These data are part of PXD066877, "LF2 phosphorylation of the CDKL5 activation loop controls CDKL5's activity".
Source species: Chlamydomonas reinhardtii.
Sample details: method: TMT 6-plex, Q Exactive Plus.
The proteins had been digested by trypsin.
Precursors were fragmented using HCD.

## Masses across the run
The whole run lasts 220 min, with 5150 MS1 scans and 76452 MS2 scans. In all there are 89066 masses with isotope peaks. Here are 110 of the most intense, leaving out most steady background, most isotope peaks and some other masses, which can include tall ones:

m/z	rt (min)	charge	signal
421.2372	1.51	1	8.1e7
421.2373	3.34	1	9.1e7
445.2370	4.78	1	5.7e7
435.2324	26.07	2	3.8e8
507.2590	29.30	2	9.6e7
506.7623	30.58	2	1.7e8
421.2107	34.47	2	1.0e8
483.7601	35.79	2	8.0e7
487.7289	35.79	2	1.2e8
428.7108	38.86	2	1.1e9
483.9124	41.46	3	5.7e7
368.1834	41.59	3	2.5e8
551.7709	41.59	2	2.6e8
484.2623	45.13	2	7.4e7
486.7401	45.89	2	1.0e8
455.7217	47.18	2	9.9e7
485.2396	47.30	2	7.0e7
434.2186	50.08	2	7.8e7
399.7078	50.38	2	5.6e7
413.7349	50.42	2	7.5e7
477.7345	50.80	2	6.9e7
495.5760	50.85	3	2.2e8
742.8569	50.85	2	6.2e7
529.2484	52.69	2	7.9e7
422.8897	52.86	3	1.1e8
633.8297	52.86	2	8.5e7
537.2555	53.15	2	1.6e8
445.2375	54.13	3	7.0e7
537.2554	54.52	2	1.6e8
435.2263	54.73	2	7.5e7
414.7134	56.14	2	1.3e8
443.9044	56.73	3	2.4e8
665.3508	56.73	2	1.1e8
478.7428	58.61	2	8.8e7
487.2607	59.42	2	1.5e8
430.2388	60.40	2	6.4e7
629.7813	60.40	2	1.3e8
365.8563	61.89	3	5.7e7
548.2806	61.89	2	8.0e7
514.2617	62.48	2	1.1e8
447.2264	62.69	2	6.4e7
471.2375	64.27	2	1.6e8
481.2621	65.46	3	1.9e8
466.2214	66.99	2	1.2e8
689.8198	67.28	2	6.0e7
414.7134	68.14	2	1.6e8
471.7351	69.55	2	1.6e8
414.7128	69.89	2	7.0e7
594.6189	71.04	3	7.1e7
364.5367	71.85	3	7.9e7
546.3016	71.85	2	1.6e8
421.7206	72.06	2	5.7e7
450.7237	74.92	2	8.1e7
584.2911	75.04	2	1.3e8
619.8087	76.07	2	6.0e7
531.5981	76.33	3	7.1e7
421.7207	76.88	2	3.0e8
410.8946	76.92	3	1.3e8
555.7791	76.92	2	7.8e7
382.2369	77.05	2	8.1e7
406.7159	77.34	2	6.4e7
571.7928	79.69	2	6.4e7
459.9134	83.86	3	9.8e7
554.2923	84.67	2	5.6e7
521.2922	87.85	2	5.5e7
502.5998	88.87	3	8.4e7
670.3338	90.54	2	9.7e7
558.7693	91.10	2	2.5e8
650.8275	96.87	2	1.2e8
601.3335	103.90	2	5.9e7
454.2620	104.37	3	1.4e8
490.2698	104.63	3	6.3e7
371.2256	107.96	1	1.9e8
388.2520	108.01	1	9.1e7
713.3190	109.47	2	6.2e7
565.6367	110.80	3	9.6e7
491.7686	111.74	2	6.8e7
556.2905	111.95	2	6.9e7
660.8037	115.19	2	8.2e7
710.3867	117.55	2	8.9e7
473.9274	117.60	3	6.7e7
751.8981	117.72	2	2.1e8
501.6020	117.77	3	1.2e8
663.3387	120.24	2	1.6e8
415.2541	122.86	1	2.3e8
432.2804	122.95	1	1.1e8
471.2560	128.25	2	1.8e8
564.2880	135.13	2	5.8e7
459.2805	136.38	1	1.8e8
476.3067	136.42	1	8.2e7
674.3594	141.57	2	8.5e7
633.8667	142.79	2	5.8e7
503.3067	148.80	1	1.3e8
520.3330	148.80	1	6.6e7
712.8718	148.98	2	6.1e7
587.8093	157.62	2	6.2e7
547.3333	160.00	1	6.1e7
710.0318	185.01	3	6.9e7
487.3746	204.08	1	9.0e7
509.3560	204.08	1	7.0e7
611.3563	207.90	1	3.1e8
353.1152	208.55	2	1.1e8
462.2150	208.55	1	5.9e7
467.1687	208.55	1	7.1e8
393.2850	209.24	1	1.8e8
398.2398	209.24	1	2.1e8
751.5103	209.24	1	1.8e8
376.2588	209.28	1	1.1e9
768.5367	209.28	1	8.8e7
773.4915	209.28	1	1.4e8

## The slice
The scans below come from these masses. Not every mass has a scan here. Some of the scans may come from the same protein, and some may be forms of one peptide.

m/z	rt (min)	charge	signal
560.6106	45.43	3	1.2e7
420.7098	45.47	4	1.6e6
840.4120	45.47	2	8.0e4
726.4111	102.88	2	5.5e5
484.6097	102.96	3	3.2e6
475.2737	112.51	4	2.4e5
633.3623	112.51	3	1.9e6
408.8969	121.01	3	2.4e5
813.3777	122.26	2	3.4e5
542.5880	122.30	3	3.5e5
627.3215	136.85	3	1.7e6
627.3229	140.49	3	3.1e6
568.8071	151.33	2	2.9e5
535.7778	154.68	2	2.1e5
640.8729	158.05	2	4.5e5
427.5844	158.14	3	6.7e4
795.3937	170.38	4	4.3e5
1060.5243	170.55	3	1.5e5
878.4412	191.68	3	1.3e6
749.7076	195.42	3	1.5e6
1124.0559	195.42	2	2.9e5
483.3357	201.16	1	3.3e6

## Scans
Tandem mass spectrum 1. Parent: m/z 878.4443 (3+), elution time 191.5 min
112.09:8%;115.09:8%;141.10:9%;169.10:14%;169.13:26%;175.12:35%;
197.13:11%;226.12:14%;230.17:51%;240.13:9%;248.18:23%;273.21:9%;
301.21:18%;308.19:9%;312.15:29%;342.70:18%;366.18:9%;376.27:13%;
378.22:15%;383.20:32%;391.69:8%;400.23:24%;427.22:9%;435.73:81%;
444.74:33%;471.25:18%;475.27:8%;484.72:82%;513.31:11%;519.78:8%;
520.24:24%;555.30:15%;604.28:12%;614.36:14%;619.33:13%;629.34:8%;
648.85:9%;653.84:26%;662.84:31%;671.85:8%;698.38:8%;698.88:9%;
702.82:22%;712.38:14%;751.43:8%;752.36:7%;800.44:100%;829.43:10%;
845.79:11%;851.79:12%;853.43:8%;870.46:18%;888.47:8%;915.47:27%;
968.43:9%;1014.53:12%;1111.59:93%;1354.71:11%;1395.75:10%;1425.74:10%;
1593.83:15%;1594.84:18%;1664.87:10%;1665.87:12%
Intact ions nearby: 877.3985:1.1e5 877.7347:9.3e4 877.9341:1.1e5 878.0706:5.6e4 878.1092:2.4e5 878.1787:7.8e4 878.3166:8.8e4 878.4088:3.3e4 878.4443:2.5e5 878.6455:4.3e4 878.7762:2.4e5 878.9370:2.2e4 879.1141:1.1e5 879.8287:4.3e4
Matched peaks: 175.12 (y1), 400.23 (y3), 513.31 (y4), 614.36 (y5), 800.44 (y6), 915.47 (y7), 1014.53 (y8), 1111.59 (y9), 1354.71 (y12), 1425.74 (y13), 1593.83 (y15), 1664.87 (y16), 301.21 (b1), 308.19 (b4²⁺), 391.69 (b5²⁺), 968.43 (b7), 484.72 (b7²⁺), 520.24 (b8²⁺), 604.28 (b10²⁺), 383.20 (y3-NH3), 342.70 (b5-H3PO4²⁺), 378.22 (b6-H3PO4²⁺), 870.46 (b7-H3PO4), 435.73 (b7-H3PO4²⁺), 471.25 (b8-H3PO4²⁺), 519.78 (b9-H3PO4²⁺), 555.30 (b10-H3PO4²⁺), 619.33 (b12-H3PO4²⁺), 662.84 (b13-H3PO4²⁺), 702.82 (b13-H2O²⁺), 712.38 (b14-H3PO4²⁺), 752.36 (b14-H2O²⁺), 273.21 (a1), 141.10 (int. AP-CO), 169.10 (int. AP), 169.13 (int. VP-CO), 197.13 (int. VP), 226.12 (int. PQ), 240.13 (int. APA), 312.15 (int. PVD), 112.09 (immonium R-NH3), 230.17 (whole tag), 1594.84 (y15 M+1), 1665.87 (y16 M+1)
Match: [TMT6plex]-ASARS[Phospho]ADAPAAGSVPVDWTLPQR selected as M+1, very likely

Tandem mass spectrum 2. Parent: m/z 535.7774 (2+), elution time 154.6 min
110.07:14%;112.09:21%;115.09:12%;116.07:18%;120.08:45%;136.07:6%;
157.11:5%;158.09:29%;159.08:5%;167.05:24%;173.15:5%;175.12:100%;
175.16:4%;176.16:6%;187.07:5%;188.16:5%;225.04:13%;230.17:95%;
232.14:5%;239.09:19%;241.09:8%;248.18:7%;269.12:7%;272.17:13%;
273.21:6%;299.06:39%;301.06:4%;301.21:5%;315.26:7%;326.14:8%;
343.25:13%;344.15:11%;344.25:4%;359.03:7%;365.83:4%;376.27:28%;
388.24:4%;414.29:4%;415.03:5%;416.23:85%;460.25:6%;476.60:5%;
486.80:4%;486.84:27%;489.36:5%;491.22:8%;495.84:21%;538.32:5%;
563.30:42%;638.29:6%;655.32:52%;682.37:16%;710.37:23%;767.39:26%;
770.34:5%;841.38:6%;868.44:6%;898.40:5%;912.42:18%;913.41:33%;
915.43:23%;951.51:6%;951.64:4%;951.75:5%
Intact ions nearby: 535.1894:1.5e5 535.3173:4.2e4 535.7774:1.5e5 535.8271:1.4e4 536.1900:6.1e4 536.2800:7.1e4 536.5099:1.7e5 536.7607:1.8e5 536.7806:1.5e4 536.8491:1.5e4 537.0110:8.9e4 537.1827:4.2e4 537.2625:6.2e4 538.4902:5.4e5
Matched peaks: 175.12 (y1), 655.32 (y5), 770.34 (y6), 301.21 (b1), 416.23 (b2), 563.30 (b3), 710.37 (b4), 767.39 (b5), 157.11 (y1-H2O), 158.09 (y1-NH3), 344.15 (y3-NH3), 491.22 (y4-NH3), 638.29 (y5-NH3), 273.21 (a1), 388.24 (a2), 682.37 (a4), 159.08 (int. GE-CO), 187.07 (int. GE), 112.09 (immonium R-NH3), 120.08 (immonium F), 230.17 (whole tag)
Match: [TMT6plex]-ADFFGER, near certain

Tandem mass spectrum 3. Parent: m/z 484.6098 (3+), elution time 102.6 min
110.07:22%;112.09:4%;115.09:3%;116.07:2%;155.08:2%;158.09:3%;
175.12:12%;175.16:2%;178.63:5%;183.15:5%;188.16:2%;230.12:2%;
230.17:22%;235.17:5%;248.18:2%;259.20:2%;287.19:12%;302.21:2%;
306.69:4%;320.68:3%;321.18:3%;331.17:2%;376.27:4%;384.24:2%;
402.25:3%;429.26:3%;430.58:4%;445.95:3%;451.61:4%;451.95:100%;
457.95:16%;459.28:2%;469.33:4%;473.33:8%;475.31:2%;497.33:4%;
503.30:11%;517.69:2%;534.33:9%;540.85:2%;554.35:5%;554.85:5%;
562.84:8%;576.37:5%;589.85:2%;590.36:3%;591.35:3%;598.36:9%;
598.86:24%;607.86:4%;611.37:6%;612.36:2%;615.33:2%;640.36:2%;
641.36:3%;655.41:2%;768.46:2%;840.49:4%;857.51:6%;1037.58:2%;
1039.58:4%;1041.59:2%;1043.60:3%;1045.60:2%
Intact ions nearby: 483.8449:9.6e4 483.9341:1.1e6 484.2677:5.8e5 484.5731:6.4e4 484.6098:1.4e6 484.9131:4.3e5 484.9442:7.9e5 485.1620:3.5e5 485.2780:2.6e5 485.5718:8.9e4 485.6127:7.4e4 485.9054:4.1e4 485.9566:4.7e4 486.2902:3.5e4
Matched peaks: 175.12 (y1), 302.21 (y3²⁺), 287.19 (b1), 384.24 (b2), 497.33 (b3), 554.35 (b4), 611.37 (b5), 158.09 (y1-NH3), 857.51 (y7-H3PO4), 429.26 (y7-H3PO4²⁺), 534.33 (y9-H3PO4²⁺), 554.85 (b8-H3PO4²⁺), 259.20 (a1), 469.33 (a3), 451.95 (precursor-H3PO4³⁺), 112.09 (immonium R-NH3), 230.17 (whole tag)
Match: [TMT6plex]-GPIGGAS[Phospho]K[TMT6plex]AR, near certain

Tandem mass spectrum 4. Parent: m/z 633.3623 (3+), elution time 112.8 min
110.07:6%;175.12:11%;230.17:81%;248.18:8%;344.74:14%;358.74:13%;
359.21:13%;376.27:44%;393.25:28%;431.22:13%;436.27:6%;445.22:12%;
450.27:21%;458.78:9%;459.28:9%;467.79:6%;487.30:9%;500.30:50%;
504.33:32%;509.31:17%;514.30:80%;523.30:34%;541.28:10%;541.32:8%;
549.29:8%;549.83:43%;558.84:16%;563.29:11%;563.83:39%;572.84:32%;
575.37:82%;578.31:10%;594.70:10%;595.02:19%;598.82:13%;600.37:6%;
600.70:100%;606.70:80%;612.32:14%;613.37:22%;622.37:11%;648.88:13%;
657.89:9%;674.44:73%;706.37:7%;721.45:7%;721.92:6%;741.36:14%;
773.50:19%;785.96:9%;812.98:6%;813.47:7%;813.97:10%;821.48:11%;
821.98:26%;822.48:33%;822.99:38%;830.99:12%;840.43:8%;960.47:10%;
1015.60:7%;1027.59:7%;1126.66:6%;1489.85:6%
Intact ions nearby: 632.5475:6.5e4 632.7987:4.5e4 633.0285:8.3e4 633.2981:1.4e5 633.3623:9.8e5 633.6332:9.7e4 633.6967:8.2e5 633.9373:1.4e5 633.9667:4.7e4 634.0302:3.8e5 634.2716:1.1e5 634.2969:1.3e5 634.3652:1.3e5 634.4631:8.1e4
Matched peaks: 376.27 (y1), 504.33 (y2), 575.37 (y3), 674.44 (y4), 773.50 (y5), 1015.60 (y7), 359.21 (b1), 358.74 (b2²⁺), 563.29 (b5²⁺), 487.30 (y2-NH3), 721.45 (y9-H3PO4²⁺), 393.25 (b3-H3PO4²⁺), 450.27 (b4-H3PO4²⁺), 1027.59 (b5-H3PO4), 514.30 (b5-H3PO4²⁺), 1126.66 (b6-H3PO4), 563.83 (b6-H3PO4²⁺), 613.37 (b7-H3PO4²⁺), 648.88 (b8-H3PO4²⁺), 600.70 (precursor-H3PO4³⁺), 230.17 (whole tag)
Match: [TMT6plex]-EK[TMT6plex]S[Phospho]NQVVAQK[TMT6plex], near certain

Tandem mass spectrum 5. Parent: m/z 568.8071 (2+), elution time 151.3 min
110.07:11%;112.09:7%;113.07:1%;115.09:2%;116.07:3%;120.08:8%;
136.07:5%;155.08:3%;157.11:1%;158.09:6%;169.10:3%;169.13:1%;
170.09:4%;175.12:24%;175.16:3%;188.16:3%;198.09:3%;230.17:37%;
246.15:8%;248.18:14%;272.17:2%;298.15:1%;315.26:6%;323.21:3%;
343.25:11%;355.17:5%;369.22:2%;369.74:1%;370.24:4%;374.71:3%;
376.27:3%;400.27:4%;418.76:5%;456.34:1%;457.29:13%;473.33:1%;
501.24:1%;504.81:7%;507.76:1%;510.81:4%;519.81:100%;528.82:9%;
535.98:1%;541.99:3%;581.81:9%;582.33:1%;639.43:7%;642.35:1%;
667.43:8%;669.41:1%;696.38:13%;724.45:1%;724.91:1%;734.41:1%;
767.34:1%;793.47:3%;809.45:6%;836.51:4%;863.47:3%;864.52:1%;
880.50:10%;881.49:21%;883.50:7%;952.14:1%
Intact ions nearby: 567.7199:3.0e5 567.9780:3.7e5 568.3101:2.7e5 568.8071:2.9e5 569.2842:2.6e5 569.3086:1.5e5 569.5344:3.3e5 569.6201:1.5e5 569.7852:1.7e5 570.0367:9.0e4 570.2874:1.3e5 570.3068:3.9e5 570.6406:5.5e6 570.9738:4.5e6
Matched peaks: 175.12 (y1), 246.15 (y2), 343.25 (b1), 400.27 (b2), 457.29 (b3), 667.43 (b5), 724.45 (b6), 157.11 (y1-H2O), 158.09 (y1-NH3), 582.33 (y6-H3PO4), 696.38 (y8-H3PO4), 793.47 (b7-H3PO4), 864.52 (b8-H3PO4), 315.26 (a1), 639.43 (a5), 519.81 (precursor-H3PO4²⁺), 155.08 (int. GP), 112.09 (immonium R-NH3), 230.17 (whole tag)
Match: [TMT6plex]-LGGPLGS[Phospho]AR, near certain

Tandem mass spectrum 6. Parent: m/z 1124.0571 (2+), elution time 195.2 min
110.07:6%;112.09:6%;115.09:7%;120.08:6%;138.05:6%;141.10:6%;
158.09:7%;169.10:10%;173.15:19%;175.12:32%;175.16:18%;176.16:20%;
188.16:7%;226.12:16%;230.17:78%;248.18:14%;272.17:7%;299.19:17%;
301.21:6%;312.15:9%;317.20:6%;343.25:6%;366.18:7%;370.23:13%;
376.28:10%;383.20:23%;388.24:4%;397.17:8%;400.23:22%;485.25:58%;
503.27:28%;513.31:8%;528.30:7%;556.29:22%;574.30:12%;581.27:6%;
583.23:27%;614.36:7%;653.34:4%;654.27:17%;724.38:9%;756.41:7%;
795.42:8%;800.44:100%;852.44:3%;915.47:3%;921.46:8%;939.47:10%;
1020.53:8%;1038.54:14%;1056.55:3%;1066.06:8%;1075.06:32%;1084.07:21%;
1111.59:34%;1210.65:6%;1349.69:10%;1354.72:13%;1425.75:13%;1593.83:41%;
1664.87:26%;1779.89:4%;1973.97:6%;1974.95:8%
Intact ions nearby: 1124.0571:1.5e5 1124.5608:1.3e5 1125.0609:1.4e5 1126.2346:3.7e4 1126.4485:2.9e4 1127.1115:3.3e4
Matched peaks: 175.12 (y1), 400.23 (y3), 513.31 (y4), 614.36 (y5), 800.44 (y6), 915.47 (y7), 1111.59 (y9), 556.29 (y9²⁺), 1210.65 (y10), 1354.72 (y12), 1425.75 (y13), 1593.83 (y15), 1664.87 (y16), 1779.89 (y17), 397.17 (b1), 583.23 (b3), 654.27 (b4), 158.09 (y1-NH3), 383.20 (y3-NH3), 370.23 (b2-H3PO4), 485.25 (b3-H3PO4), 653.34 (b5-H3PO4), 724.38 (b6-H3PO4), 795.42 (b7-H3PO4), 852.44 (b8-H3PO4), 939.47 (b9-H3PO4), 1038.54 (b10-H3PO4), 1349.69 (b13-H3PO4), 1075.06 (precursor-H3PO4²⁺), 141.10 (int. AP-CO), 169.10 (int. AP), 226.12 (int. PQ), 312.15 (int. PVD), 112.09 (immonium R-NH3), 230.17 (whole tag)
Match: [TMT6plex]-S[Phospho]ADAPAAGSVPVDWTLPQR, near certain

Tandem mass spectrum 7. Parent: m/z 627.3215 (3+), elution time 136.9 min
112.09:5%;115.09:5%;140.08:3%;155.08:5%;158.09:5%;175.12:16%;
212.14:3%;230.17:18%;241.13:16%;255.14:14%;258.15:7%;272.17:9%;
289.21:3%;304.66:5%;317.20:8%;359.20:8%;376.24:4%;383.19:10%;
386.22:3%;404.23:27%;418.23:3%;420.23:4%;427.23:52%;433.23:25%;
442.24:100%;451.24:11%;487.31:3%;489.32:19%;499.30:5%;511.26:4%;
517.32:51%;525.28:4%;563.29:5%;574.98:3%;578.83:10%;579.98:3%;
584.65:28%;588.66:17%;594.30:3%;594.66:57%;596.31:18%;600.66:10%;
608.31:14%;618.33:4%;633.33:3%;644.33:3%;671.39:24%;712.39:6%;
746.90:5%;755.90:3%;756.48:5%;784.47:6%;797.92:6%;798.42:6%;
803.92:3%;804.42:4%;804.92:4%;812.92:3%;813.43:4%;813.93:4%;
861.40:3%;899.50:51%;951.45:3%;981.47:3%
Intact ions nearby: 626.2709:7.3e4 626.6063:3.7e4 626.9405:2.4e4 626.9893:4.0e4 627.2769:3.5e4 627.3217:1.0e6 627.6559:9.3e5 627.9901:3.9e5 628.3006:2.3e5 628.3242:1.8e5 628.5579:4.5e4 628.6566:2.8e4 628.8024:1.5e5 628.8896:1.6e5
Matched peaks: 175.12 (y1), 272.17 (y2), 359.20 (y3), 317.20 (b1), 404.23 (b2), 517.32 (b3), 671.39 (b5), 784.47 (b6), 899.50 (b7), 578.83 (b9²⁺), 158.09 (y1-NH3), 255.14 (y2-NH3), 442.24 (y4-H2O), 633.33 (y12-H3PO4²⁺), 386.22 (b2-H2O), 499.30 (b3-H2O), 712.39 (b12-H3PO4²⁺), 755.90 (b13-H3PO4²⁺), 289.21 (a1), 376.24 (a2), 489.32 (a3), 756.48 (a6), 594.66 (precursor-H3PO4³⁺), 155.08 (int. PG), 258.15 (int. TR), 383.19 (int. PGID), 112.09 (immonium R-NH3), 230.17 (whole tag)
Match: [TMT6plex]-SSLPGIDTRPS[Phospho]TSPR, toss-up; alternatively [TMT6plex]-SSLPGIDT[Phospho]RPSTSPR, long shot
The site of the modification is ambiguous.

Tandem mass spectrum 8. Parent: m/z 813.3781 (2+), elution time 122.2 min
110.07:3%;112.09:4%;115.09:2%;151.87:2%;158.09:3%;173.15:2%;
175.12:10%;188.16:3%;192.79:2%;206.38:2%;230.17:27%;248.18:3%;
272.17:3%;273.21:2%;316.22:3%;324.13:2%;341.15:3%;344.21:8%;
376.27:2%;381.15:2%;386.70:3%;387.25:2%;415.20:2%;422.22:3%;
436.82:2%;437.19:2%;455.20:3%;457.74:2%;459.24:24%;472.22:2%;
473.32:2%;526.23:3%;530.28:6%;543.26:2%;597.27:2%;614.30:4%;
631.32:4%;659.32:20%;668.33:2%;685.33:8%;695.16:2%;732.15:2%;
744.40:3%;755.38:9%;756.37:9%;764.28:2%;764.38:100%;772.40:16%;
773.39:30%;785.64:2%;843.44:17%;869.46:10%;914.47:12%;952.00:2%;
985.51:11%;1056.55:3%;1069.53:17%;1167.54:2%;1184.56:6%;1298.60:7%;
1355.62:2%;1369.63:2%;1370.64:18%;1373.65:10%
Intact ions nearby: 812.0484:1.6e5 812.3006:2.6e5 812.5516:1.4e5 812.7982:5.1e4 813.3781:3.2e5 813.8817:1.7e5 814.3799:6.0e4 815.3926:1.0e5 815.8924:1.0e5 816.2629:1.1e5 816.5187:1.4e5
Matched peaks: 175.12 (y1), 344.21 (b1), 459.24 (b2), 530.28 (b3), 659.32 (b4), 772.40 (b5), 843.44 (b6), 914.47 (b7), 985.51 (b8), 1056.55 (b9), 158.09 (y1-NH3), 415.20 (y4-H3PO4), 472.22 (y5-H3PO4), 543.26 (y6-H3PO4), 614.30 (y7-H3PO4), 685.33 (y8-H3PO4), 756.37 (y9-H3PO4), 869.46 (y10-H3PO4), 1069.53 (y12-H3PO4), 1184.56 (y13-H3PO4), 755.38 (b5-NH3), 316.22 (a1), 631.32 (a4), 744.40 (a5), 764.38 (precursor-H3PO4²⁺), 112.09 (immonium R-NH3), 230.17 (whole tag)
Match: [TMT6plex]-NDAELAAAAGGNS[Phospho]R, near certain

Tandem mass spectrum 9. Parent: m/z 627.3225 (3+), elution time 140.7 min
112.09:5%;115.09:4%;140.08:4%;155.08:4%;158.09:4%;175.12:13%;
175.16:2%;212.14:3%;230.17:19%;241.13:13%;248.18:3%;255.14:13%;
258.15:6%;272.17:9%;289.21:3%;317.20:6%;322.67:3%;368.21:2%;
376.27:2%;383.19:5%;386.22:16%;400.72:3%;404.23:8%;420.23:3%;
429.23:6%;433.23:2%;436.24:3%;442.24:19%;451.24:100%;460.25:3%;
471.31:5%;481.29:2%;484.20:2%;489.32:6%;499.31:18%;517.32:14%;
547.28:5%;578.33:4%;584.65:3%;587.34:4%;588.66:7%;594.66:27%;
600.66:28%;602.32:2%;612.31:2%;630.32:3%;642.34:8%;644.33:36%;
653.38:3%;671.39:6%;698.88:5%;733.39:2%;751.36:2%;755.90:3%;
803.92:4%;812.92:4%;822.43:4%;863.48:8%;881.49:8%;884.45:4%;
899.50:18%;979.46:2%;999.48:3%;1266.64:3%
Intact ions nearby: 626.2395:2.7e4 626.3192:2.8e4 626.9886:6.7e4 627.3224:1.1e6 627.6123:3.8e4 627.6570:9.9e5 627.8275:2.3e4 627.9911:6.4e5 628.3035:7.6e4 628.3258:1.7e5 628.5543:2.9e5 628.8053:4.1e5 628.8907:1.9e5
Matched peaks: 175.12 (y1), 272.17 (y2), 460.25 (y4), 547.28 (y5), 644.33 (y6), 322.67 (y6²⁺), 400.72 (y7²⁺), 451.24 (y8²⁺), 642.34 (y12²⁺), 698.88 (y13²⁺), 317.20 (b1), 484.20 (b2), 751.36 (b5), 979.46 (b7), 158.09 (y1-NH3), 255.14 (y2-NH3), 442.24 (y4-H2O), 884.45 (y8-NH3), 999.48 (y9-NH3), 1266.64 (y12-NH3), 733.39 (y14-H3PO4²⁺), 386.22 (b2-H3PO4), 499.31 (b3-H3PO4), 653.38 (b5-H3PO4), 881.49 (b7-H3PO4), 755.90 (b13-H3PO4²⁺), 289.21 (a1), 594.66 (precursor-H3PO4³⁺), 155.08 (int. PG), 258.15 (int. TR), 383.19 (int. PGID), 112.09 (immonium R-NH3), 230.17 (whole tag)
Match: [TMT6plex]-SS[Phospho]LPGIDTRPSTSPR, near certain

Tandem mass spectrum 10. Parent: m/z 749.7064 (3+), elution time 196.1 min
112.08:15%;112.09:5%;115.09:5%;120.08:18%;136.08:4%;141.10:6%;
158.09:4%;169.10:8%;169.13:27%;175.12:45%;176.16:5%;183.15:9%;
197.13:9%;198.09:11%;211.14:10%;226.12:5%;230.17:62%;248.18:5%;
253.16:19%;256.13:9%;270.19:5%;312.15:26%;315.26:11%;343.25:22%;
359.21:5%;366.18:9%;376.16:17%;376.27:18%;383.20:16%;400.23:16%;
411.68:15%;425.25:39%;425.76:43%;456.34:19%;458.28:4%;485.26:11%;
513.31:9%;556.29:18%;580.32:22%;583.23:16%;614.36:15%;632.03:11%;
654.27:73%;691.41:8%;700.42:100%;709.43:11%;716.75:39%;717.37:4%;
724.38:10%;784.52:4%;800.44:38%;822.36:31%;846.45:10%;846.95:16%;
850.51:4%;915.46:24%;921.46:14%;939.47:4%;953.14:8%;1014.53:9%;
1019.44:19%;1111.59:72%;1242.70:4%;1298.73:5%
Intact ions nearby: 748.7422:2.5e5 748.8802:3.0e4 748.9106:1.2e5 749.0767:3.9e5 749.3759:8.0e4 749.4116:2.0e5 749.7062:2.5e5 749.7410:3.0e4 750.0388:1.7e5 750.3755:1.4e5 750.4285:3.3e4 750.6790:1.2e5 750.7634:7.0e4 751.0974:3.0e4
The same neutral mass as scan 6, at another charge. The peaks in common include scan 6's y1, y3, y4, y5, y6, y7, y9 and y9²⁺.
Matched peaks: 175.12 (y1), 400.23 (y3), 513.31 (y4), 614.36 (y5), 800.44 (y6), 915.46 (y7), 1014.53 (y8), 1111.59 (y9), 556.29 (y9²⁺), 583.23 (b3), 654.27 (b4), 822.36 (b6), 158.09 (y1-NH3), 383.20 (y3-NH3), 485.26 (b3-H3PO4), 724.38 (b6-H3PO4), 939.47 (b9-H3PO4), 1019.44 (b9-H2O), 312.15 (int. PVD), 112.09 (immonium R-NH3), 230.17 (whole tag)
Match: [TMT6plex]-S[Phospho]ADAPAAGSVPVDWTLPQR, near certain

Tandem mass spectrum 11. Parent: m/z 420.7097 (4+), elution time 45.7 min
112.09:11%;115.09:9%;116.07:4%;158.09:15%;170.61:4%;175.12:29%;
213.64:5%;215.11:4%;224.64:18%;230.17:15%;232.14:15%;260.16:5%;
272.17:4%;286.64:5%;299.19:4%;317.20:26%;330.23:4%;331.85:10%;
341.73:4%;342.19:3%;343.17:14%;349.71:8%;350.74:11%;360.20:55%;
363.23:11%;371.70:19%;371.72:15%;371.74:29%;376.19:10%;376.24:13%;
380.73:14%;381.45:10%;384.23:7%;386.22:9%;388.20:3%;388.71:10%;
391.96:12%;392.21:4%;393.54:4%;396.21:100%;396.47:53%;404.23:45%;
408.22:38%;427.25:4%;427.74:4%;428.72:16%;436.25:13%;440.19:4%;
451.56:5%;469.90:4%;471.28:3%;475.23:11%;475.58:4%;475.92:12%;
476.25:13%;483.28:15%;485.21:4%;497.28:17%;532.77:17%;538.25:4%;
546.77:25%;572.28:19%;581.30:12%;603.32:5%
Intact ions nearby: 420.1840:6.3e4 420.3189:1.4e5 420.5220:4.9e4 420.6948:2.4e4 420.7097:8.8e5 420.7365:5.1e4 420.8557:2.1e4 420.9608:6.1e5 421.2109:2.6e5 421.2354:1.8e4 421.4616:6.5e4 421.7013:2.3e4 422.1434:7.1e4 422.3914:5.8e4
Matched peaks: 175.12 (y1), 232.14 (y2), 360.20 (y3), 475.23 (y4), 572.28 (y5), 286.64 (y5²⁺), 428.72 (y7²⁺), 317.20 (b1), 404.23 (b2), 158.09 (y1-NH3), 215.11 (y2-NH3), 342.19 (y3-H2O), 343.17 (y3-NH3), 386.22 (b2-H2O), 483.28 (b3-H2O), 427.74 (b6-H3PO4²⁺), 376.24 (a2), 396.21 (precursor-H3PO4⁴⁺), 112.09 (immonium R-NH3), 230.17 (whole tag), 396.47 (precursor-H3PO4⁴⁺ M+1)
Match: [TMT6plex]-SSPS[Phospho]RQRPDQGR, likely; alternatively [TMT6plex]-SS[Phospho]PSRQRPDQGR, long shot
The site of the modification is ambiguous.

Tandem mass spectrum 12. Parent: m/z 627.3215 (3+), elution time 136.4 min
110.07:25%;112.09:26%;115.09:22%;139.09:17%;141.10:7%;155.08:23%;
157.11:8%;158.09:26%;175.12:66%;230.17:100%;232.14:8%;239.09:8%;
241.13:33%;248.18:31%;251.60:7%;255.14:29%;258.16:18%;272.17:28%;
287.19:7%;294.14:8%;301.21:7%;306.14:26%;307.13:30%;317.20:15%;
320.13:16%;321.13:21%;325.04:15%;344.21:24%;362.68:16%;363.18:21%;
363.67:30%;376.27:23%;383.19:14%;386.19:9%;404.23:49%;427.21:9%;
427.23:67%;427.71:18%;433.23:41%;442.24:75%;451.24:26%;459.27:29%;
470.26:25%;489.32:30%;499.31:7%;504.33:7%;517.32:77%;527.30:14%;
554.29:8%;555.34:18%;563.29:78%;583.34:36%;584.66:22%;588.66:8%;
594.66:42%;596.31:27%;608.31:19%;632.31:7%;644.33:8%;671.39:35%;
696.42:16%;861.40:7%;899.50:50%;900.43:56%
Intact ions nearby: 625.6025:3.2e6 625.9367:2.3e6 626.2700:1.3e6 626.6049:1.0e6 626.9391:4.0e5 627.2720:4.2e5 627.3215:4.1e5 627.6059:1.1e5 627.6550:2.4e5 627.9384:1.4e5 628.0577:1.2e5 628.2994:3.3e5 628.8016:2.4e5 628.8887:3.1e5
Same precursor as scan 9, but 4 min earlier. A modification may sit on another residue here, which would move the fragments between the two sites. Recurring here: that scan's b1, y1, y2 and y6.
Matched peaks: 175.12 (y1), 272.17 (y2), 644.33 (y6), 317.20 (b1), 404.23 (b2), 517.32 (b3), 671.39 (b5), 899.50 (b7), 157.11 (y1-H2O), 158.09 (y1-NH3), 255.14 (y2-NH3), 442.24 (y4-H2O), 499.31 (b3-H2O), 489.32 (a3), 594.66 (precursor-H3PO4³⁺), 383.19 (int. PGID), 112.09 (immonium R-NH3), 230.17 (whole tag)
Match: [TMT6plex]-SSLPGIDT[Phospho]RPSTSPR, likely; alternatively [TMT6plex]-SSLPGIDTRPS[Phospho]TSPR, long shot
The site of the modification is ambiguous.

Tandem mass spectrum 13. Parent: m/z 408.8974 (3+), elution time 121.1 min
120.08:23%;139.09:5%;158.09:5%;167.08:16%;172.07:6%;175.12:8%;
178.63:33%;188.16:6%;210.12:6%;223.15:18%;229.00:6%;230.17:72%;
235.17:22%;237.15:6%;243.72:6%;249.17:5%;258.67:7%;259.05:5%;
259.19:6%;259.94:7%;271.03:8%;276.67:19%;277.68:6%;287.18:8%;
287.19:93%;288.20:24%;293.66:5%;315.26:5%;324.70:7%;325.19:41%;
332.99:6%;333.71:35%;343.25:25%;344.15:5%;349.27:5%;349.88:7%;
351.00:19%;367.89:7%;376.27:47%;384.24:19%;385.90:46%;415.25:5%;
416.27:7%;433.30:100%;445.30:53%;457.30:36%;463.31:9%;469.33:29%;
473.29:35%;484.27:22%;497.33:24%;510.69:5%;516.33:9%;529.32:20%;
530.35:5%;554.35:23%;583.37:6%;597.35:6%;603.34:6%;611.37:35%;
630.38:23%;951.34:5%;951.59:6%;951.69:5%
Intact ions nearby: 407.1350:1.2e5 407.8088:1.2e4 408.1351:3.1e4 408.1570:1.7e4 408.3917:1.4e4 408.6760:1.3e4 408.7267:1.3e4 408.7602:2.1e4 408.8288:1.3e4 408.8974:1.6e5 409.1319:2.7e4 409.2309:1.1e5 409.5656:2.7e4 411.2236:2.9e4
Against scan 3, the neutral mass is about 227.14 Da lighter. The peaks in common include scan 3's b1, b2, b3, b4 and b5.
Matched peaks: 376.27 (y1), 287.19 (b1), 384.24 (b2), 497.33 (b3), 554.35 (b4), 611.37 (b5), 445.30 (y2-H3PO4), 223.15 (y2-H3PO4²⁺), 516.33 (y3-H3PO4), 258.67 (y3-H3PO4²⁺), 630.38 (y5-H3PO4), 259.19 (a1), 469.33 (a3), 583.37 (a5), 230.17 (whole tag)
Match: [TMT6plex]-GPIGGAS[Phospho]K[TMT6plex], near certain

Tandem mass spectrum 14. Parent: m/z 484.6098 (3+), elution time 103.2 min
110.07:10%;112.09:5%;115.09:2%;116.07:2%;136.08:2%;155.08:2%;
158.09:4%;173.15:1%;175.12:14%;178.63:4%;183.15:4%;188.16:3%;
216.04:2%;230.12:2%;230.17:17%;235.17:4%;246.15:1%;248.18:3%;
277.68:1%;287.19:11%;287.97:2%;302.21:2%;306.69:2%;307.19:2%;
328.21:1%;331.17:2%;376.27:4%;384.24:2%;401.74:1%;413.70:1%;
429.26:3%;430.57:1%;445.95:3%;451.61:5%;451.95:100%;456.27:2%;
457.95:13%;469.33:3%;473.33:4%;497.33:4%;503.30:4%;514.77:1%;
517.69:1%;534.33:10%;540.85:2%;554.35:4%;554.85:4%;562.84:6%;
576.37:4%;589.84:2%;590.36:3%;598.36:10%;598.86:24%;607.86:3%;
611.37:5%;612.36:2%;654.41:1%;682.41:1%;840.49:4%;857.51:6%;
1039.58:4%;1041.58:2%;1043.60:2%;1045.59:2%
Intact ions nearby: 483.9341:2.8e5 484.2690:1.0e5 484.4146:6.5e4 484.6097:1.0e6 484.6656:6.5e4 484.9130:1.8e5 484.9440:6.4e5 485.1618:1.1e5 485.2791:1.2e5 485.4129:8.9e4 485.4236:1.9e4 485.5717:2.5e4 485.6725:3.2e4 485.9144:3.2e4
The same precursor as scan 3. Recurring here: that scan's b1, b2, b3, b4, b5, y1 and y3²⁺.
Matched peaks: 175.12 (y1), 246.15 (y2), 302.21 (y3²⁺), 287.19 (b1), 384.24 (b2), 497.33 (b3), 554.35 (b4), 611.37 (b5), 682.41 (b6), 158.09 (y1-NH3), 857.51 (y7-H3PO4), 429.26 (y7-H3PO4²⁺), 534.33 (y9-H3PO4²⁺), 554.85 (b8-H3PO4²⁺), 469.33 (a3), 654.41 (a6), 451.95 (precursor-H3PO4³⁺), 112.09 (immonium R-NH3), 230.17 (whole tag)
Match: [TMT6plex]-GPIGGAS[Phospho]K[TMT6plex]AR, near certain

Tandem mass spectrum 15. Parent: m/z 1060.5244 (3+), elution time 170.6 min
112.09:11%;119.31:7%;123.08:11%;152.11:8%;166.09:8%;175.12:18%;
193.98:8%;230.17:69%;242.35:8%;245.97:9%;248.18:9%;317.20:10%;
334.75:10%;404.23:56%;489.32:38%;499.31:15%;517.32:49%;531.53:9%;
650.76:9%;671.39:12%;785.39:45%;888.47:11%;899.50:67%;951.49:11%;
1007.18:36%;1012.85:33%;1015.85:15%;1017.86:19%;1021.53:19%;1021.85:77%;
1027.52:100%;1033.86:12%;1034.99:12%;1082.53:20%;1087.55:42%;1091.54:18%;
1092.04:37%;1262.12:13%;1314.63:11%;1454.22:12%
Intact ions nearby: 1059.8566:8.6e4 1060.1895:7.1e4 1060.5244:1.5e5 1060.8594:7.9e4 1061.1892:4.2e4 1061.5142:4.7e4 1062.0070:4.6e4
Matched peaks: 175.12 (y1), 1087.55 (y12), 785.39 (y16²⁺), 317.20 (b1), 404.23 (b2), 517.32 (b3), 671.39 (b5), 899.50 (b7), 499.31 (b3-H2O), 489.32 (a3), 112.09 (immonium R-NH3), 230.17 (whole tag)
Match: [TMT6plex]-SSLPGIDTRPSTS[Phospho]PRNDAELAAAAGGNSR selected as M+2, likely; alternatively [TMT6plex]-SSLPGIDT[Phospho]RPSTSPRNDAELAAAAGGNSR selected as M+2, long shot; alternatively [TMT6plex]-SSLPGIDTRPS[Phospho]TSPRNDAELAAAAGGNSR selected as M+2, long shot
The site of the modification is ambiguous.

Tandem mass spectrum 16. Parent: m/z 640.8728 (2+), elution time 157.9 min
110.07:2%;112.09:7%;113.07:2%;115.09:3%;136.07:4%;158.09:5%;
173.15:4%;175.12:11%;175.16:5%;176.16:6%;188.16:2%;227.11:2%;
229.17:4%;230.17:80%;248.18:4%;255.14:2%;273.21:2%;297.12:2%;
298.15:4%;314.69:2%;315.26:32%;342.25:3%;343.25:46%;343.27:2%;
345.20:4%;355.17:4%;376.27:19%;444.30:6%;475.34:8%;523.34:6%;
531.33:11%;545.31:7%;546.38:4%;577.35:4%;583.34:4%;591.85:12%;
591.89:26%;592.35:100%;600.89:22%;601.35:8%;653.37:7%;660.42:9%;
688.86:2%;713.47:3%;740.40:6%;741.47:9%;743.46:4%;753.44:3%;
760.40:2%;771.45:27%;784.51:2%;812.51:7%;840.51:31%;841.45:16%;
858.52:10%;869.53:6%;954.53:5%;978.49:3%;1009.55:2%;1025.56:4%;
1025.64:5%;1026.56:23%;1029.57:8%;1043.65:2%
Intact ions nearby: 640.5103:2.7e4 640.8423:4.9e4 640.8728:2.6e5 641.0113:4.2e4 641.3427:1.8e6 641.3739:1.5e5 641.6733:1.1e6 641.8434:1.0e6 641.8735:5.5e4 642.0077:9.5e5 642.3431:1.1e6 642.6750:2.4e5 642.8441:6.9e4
Matched peaks: 376.27 (y1), 475.34 (y2), 546.38 (y3), 660.42 (y4), 343.25 (b1), 743.46 (y5-H3PO4), 840.51 (y6-H3PO4), 523.34 (b3-H3PO4), 315.26 (a1), 230.17 (whole tag)
Match: [TMT6plex]-LPT[Phospho]NAVK[TMT6plex], very likely

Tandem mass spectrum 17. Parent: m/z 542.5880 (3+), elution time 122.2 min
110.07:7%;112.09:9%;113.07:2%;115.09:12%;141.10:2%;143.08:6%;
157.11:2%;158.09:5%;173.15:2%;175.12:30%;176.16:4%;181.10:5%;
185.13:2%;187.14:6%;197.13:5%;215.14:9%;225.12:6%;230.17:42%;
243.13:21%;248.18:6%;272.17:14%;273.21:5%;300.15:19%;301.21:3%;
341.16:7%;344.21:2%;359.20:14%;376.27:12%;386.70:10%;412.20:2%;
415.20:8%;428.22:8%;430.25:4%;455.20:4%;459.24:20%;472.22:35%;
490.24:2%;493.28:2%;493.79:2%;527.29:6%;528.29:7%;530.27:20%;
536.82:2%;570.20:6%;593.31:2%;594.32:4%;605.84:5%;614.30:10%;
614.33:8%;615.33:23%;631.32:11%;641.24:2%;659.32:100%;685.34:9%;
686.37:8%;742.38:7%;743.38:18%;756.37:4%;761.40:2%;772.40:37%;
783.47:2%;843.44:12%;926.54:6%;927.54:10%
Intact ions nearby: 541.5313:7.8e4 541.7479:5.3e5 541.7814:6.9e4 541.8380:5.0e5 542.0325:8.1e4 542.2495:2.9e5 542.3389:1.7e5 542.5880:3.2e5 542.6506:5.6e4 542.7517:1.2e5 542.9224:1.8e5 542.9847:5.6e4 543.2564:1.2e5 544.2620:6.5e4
The same neutral mass as scan 8, in a different charge state and at about the same time. Recurring here: that scan's b1, b2, b3, b4, b5, b6 and y1.
Matched peaks: 175.12 (y1), 570.20 (y5), 641.24 (y6), 344.21 (b1), 459.24 (b2), 530.27 (b3), 659.32 (b4), 772.40 (b5), 843.44 (b6), 157.11 (y1-H2O), 158.09 (y1-NH3), 415.20 (y4-H3PO4), 472.22 (y5-H3PO4), 614.30 (y7-H3PO4), 685.34 (y8-H3PO4), 756.37 (y9-H3PO4), 631.32 (a4), 115.09 (int. AA-CO), 143.08 (int. AA), 185.13 (int. LA), 215.14 (int. EL-CO), 225.12 (int. EL-H2O), 243.13 (int. EL), 112.09 (immonium R-NH3), 230.17 (whole tag)
Match: [TMT6plex]-NDAELAAAAGGNS[Phospho]R, near certain

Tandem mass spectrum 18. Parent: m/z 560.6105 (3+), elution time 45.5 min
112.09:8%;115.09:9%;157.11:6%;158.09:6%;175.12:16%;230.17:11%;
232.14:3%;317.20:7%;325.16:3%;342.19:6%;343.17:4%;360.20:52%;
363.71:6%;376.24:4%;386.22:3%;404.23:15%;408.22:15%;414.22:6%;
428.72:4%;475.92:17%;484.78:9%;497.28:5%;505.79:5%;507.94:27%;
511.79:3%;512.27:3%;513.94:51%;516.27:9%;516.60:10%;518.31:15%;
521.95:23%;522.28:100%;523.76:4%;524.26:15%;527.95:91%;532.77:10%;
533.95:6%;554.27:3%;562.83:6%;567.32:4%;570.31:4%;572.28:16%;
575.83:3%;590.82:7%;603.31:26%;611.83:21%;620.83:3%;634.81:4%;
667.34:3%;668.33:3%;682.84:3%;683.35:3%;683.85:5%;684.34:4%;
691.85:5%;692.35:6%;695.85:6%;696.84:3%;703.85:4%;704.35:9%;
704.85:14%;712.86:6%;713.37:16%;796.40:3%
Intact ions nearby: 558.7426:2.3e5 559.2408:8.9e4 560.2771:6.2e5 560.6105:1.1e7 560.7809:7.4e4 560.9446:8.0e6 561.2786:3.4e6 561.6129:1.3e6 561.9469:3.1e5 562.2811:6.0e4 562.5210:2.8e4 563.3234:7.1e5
Matched peaks: 175.12 (y1), 232.14 (y2), 360.20 (y3), 572.28 (y5), 428.72 (y7²⁺), 317.20 (b1), 404.23 (b2), 157.11 (y1-H2O), 158.09 (y1-NH3), 342.19 (y3-H2O), 343.17 (y3-NH3), 554.27 (y5-H2O), 386.22 (b2-H2O), 570.31 (b4-H3PO4), 363.71 (b5-H3PO4²⁺), 505.79 (b7-H3PO4²⁺), 611.83 (b9-H3PO4²⁺), 376.24 (a2), 527.95 (precursor-H3PO4³⁺), 112.09 (immonium R-NH3), 230.17 (whole tag)
Match: [TMT6plex]-SSPS[Phospho]RQRPDQGR, very likely; alternatively [TMT6plex]-SS[Phospho]PSRQRPDQGR, long shot
The site of the modification is ambiguous.

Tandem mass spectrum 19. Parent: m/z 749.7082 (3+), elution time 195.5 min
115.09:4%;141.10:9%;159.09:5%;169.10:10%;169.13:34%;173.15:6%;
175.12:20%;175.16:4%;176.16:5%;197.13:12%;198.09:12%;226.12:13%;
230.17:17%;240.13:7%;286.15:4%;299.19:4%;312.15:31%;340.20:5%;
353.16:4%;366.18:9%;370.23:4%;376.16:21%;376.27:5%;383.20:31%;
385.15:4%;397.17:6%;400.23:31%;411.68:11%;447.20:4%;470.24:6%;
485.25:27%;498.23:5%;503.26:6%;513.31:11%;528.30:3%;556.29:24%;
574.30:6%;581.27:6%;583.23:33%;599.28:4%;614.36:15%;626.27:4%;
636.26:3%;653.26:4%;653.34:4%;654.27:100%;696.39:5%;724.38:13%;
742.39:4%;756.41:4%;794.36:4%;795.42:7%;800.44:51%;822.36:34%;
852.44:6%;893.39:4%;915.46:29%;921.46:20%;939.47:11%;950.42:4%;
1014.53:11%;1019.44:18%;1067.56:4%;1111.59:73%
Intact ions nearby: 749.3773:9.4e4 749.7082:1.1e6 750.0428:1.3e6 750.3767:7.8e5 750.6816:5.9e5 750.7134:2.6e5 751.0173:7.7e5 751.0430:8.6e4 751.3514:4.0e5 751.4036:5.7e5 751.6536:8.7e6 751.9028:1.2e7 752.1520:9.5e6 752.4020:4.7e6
Same neutral mass as scan 6, at another charge and at about the same time. Recurring here: that scan's y1, y3, y4, y5, y6, y7, y9 and y9²⁺.
Matched peaks: 175.12 (y1), 400.23 (y3), 513.31 (y4), 614.36 (y5), 800.44 (y6), 915.46 (y7), 1014.53 (y8), 1111.59 (y9), 556.29 (y9²⁺), 397.17 (b1), 583.23 (b3), 654.27 (b4), 822.36 (b6), 893.39 (b7), 950.42 (b8), 286.15 (y2-NH3), 383.20 (y3-NH3), 370.23 (b2-H3PO4), 485.25 (b3-H3PO4), 636.26 (b4-H2O), 653.34 (b5-H3PO4), 724.38 (b6-H3PO4), 795.42 (b7-H3PO4), 852.44 (b8-H3PO4), 939.47 (b9-H3PO4), 1019.44 (b9-H2O), 626.27 (a4), 794.36 (a6), 141.10 (int. AP-CO), 169.10 (int. AP), 169.13 (int. VP-CO), 197.13 (int. VP), 226.12 (int. PQ), 240.13 (int. APA), 312.15 (int. PVD), 498.23 (int. PVDW), 599.28 (int. PVDWT), 159.09 (immonium W), 230.17 (whole tag)
Match: [TMT6plex]-S[Phospho]ADAPAAGSVPVDWTLPQR, near certain

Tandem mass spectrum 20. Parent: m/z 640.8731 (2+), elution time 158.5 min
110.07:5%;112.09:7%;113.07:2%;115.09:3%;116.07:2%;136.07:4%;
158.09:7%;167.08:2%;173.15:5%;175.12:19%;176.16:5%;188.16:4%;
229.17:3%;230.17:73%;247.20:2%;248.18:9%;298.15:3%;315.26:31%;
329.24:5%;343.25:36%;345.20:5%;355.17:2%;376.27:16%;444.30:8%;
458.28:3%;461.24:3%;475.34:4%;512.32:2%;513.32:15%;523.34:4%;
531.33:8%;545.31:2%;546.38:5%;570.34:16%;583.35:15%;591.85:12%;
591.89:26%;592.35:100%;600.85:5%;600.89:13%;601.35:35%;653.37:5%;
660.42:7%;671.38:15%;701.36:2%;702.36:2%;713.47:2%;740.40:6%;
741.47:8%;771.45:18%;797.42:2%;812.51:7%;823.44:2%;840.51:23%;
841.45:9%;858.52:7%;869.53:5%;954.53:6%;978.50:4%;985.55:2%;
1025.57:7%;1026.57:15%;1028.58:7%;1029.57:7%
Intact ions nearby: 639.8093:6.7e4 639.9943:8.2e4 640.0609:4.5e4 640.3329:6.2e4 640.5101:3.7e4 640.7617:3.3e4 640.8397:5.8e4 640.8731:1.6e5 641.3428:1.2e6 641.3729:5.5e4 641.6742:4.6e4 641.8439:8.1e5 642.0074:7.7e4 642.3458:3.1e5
Same precursor as scan 16. Recurring here: scan 16's b1, y1, y2, y3 and y4.
Matched peaks: 376.27 (y1), 475.34 (y2), 546.38 (y3), 660.42 (y4), 841.45 (y5), 343.25 (b1), 823.44 (y5-H2O), 840.51 (y6-H3PO4), 523.34 (b3-H3PO4), 315.26 (a1), 591.89 (precursor-H3PO4²⁺), 230.17 (whole tag)
Match: [TMT6plex]-LPT[Phospho]NAVK[TMT6plex], very likely

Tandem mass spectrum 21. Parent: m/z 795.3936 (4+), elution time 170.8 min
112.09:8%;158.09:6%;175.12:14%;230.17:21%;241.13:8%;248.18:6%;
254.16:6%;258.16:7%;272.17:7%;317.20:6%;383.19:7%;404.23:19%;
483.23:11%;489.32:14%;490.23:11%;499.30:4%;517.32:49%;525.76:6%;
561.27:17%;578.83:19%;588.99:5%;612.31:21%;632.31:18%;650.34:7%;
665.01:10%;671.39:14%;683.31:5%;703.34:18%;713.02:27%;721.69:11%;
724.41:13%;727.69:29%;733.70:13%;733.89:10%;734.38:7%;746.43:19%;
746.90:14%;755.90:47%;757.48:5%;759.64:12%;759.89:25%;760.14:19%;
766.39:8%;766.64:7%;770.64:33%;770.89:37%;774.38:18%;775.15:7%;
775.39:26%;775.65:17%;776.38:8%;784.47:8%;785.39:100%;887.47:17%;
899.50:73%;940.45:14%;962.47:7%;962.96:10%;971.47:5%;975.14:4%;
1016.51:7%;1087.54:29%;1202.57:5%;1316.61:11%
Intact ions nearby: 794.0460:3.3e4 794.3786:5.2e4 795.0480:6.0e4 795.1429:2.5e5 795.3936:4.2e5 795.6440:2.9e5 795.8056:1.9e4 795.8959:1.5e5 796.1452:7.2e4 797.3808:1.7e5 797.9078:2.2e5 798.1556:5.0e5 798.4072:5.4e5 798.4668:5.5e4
Matched peaks: 175.12 (y1), 490.23 (y5), 561.27 (y6), 632.31 (y7), 703.34 (y8), 774.38 (y9), 887.47 (y10), 1016.51 (y11), 1087.54 (y12), 1202.57 (y13), 1316.61 (y14), 785.39 (y16²⁺), 317.20 (b1), 404.23 (b2), 517.32 (b3), 671.39 (b5), 784.47 (b6), 899.50 (b7), 578.83 (b9²⁺), 158.09 (y1-NH3), 776.38 (y16-H2O²⁺), 962.47 (y20-H3PO4²⁺), 499.30 (b3-H2O), 755.90 (b13-H3PO4²⁺), 489.32 (a3), 770.64 (precursor-H3PO4⁴⁺), 254.16 (int. RP), 258.16 (int. TR), 383.19 (int. PGID), 483.23 (int. PRND), 683.31 (int. PRNDAE), 112.09 (immonium R-NH3), 230.17 (whole tag), 770.89 (precursor-H3PO4⁴⁺ M+1), 962.96 (y20-H3PO4²⁺ M+1)
Match: [TMT6plex]-SSLPGIDTRPSTS[Phospho]PRNDAELAAAAGGNSR selected as M+1, near certain

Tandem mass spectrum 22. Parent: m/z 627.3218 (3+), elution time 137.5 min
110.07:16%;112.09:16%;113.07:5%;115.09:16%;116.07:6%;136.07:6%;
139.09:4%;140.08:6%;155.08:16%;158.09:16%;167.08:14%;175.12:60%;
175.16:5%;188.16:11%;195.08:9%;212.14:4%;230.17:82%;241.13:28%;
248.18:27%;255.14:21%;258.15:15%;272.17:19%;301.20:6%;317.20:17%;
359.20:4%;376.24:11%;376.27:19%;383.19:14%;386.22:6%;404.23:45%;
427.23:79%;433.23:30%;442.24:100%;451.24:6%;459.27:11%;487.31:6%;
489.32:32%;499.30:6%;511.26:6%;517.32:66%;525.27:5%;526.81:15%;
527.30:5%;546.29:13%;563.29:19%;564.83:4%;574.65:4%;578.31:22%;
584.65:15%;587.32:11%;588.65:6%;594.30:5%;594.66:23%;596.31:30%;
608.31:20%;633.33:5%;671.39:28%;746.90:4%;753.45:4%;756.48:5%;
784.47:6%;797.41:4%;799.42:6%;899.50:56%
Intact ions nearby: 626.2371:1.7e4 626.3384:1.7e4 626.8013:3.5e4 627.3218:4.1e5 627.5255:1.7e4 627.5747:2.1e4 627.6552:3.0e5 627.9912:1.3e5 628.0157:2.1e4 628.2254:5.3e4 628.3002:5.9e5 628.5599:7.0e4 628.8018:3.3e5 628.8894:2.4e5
The same precursor as scan 9, but 3 min earlier. A modification may sit on another residue here, which would move the fragments between the two sites. Recurring here: scan 9's b1, y1 and y2.
Matched peaks: 175.12 (y1), 272.17 (y2), 359.20 (y3), 317.20 (b1), 404.23 (b2), 517.32 (b3), 671.39 (b5), 784.47 (b6), 899.50 (b7), 158.09 (y1-NH3), 255.14 (y2-NH3), 442.24 (y4-H2O), 633.33 (y12-H3PO4²⁺), 386.22 (b2-H2O), 499.30 (b3-H2O), 376.24 (a2), 489.32 (a3), 756.48 (a6), 594.66 (precursor-H3PO4³⁺), 155.08 (int. PG), 258.15 (int. TR), 383.19 (int. PGID), 112.09 (immonium R-NH3), 230.17 (whole tag)
Match: [TMT6plex]-SSLPGIDTRPS[Phospho]TSPR, likely; alternatively [TMT6plex]-SSLPGIDT[Phospho]RPSTSPR, long shot
The site of the modification is ambiguous.

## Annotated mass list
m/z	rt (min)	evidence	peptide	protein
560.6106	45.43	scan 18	[TMT6plex]-SSPS[Phospho]RQRPDQGR (site uncertain)	Trichohyalin-plectin-homology domain-containing protein (A8IUX7)
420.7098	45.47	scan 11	[TMT6plex]-SSPS[Phospho]RQRPDQGR (site uncertain)	Trichohyalin-plectin-homology domain-containing protein (A8IUX7)
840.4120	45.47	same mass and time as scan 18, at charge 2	[TMT6plex]-SSPS[Phospho]RQRPDQGR (site uncertain)	Trichohyalin-plectin-homology domain-containing protein (A8IUX7)
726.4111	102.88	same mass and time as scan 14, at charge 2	[TMT6plex]-GPIGGAS[Phospho]K[TMT6plex]AR	IFT122
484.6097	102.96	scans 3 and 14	[TMT6plex]-GPIGGAS[Phospho]K[TMT6plex]AR	IFT122
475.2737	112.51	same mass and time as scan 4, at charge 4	[TMT6plex]-EK[TMT6plex]S[Phospho]NQVVAQK[TMT6plex]	cGMP-dependent protein kinase (A0A2K3CTP9)
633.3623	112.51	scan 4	[TMT6plex]-EK[TMT6plex]S[Phospho]NQVVAQK[TMT6plex]	cGMP-dependent protein kinase (A0A2K3CTP9)
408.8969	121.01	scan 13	[TMT6plex]-GPIGGAS[Phospho]K[TMT6plex]	IFT122
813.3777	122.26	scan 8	[TMT6plex]-NDAELAAAAGGNS[Phospho]R	Trichohyalin-plectin-homology domain-containing protein (A8IUX7)
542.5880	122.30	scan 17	[TMT6plex]-NDAELAAAAGGNS[Phospho]R	Trichohyalin-plectin-homology domain-containing protein (A8IUX7)
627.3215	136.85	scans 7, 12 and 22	[TMT6plex]-SSLPGIDT[Phospho]RPSTSPR (site uncertain)	Trichohyalin-plectin-homology domain-containing protein (A8IUX7)
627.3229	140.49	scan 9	[TMT6plex]-SS[Phospho]LPGIDTRPSTSPR	Trichohyalin-plectin-homology domain-containing protein (A8IUX7)
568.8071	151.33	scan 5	[TMT6plex]-LGGPLGS[Phospho]AR	IFT122
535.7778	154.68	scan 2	[TMT6plex]-ADFFGER	cGMP-dependent protein kinase (A0A2K3CTP9)
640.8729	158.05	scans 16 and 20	[TMT6plex]-LPT[Phospho]NAVK[TMT6plex]	cGMP-dependent protein kinase (A0A2K3CTP9)
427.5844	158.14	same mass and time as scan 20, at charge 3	[TMT6plex]-LPT[Phospho]NAVK[TMT6plex]	cGMP-dependent protein kinase (A0A2K3CTP9)
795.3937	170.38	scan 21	[TMT6plex]-SSLPGIDTRPSTS[Phospho]PRNDAELAAAAGGNSR selected as M+1	Trichohyalin-plectin-homology domain-containing protein (A8IUX7)
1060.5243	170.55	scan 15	[TMT6plex]-SSLPGIDTRPSTS[Phospho]PRNDAELAAAAGGNSR selected as M+2 (site uncertain)	Trichohyalin-plectin-homology domain-containing protein (A8IUX7)
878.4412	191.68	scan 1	[TMT6plex]-ASARS[Phospho]ADAPAAGSVPVDWTLPQR selected as M+1	Trichohyalin-plectin-homology domain-containing protein (A8IUX7)
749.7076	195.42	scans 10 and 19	[TMT6plex]-S[Phospho]ADAPAAGSVPVDWTLPQR	Trichohyalin-plectin-homology domain-containing protein (A8IUX7)
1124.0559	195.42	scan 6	[TMT6plex]-S[Phospho]ADAPAAGSVPVDWTLPQR	Trichohyalin-plectin-homology domain-containing protein (A8IUX7)
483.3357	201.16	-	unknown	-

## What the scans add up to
- Scans 1, 6, 7, 8, 9, 10, 11, 12, 15, 17, 18, 19, 21 and 22: 6 peptides of Trichohyalin-plectin-homology domain-containing protein (CHLRE_14g629200v5, A8IUX7). These scans cover residues 78-118 and 125-147 of its 522 residues.
- Scans 2, 4, 16 and 20: 3 peptides of cGMP-dependent protein kinase (CHLRE_16g663200v5, A0A2K3CTP9). These scans cover residues 22-28, 235-241 and 283-292 of its 707 residues.
- Scans 3, 5, 13 and 14: 3 peptides of Intraflagellar transport protein 122 homolog (IFT122, H9CTG6). These scans cover residues 1209-1227 of its 1239 residues.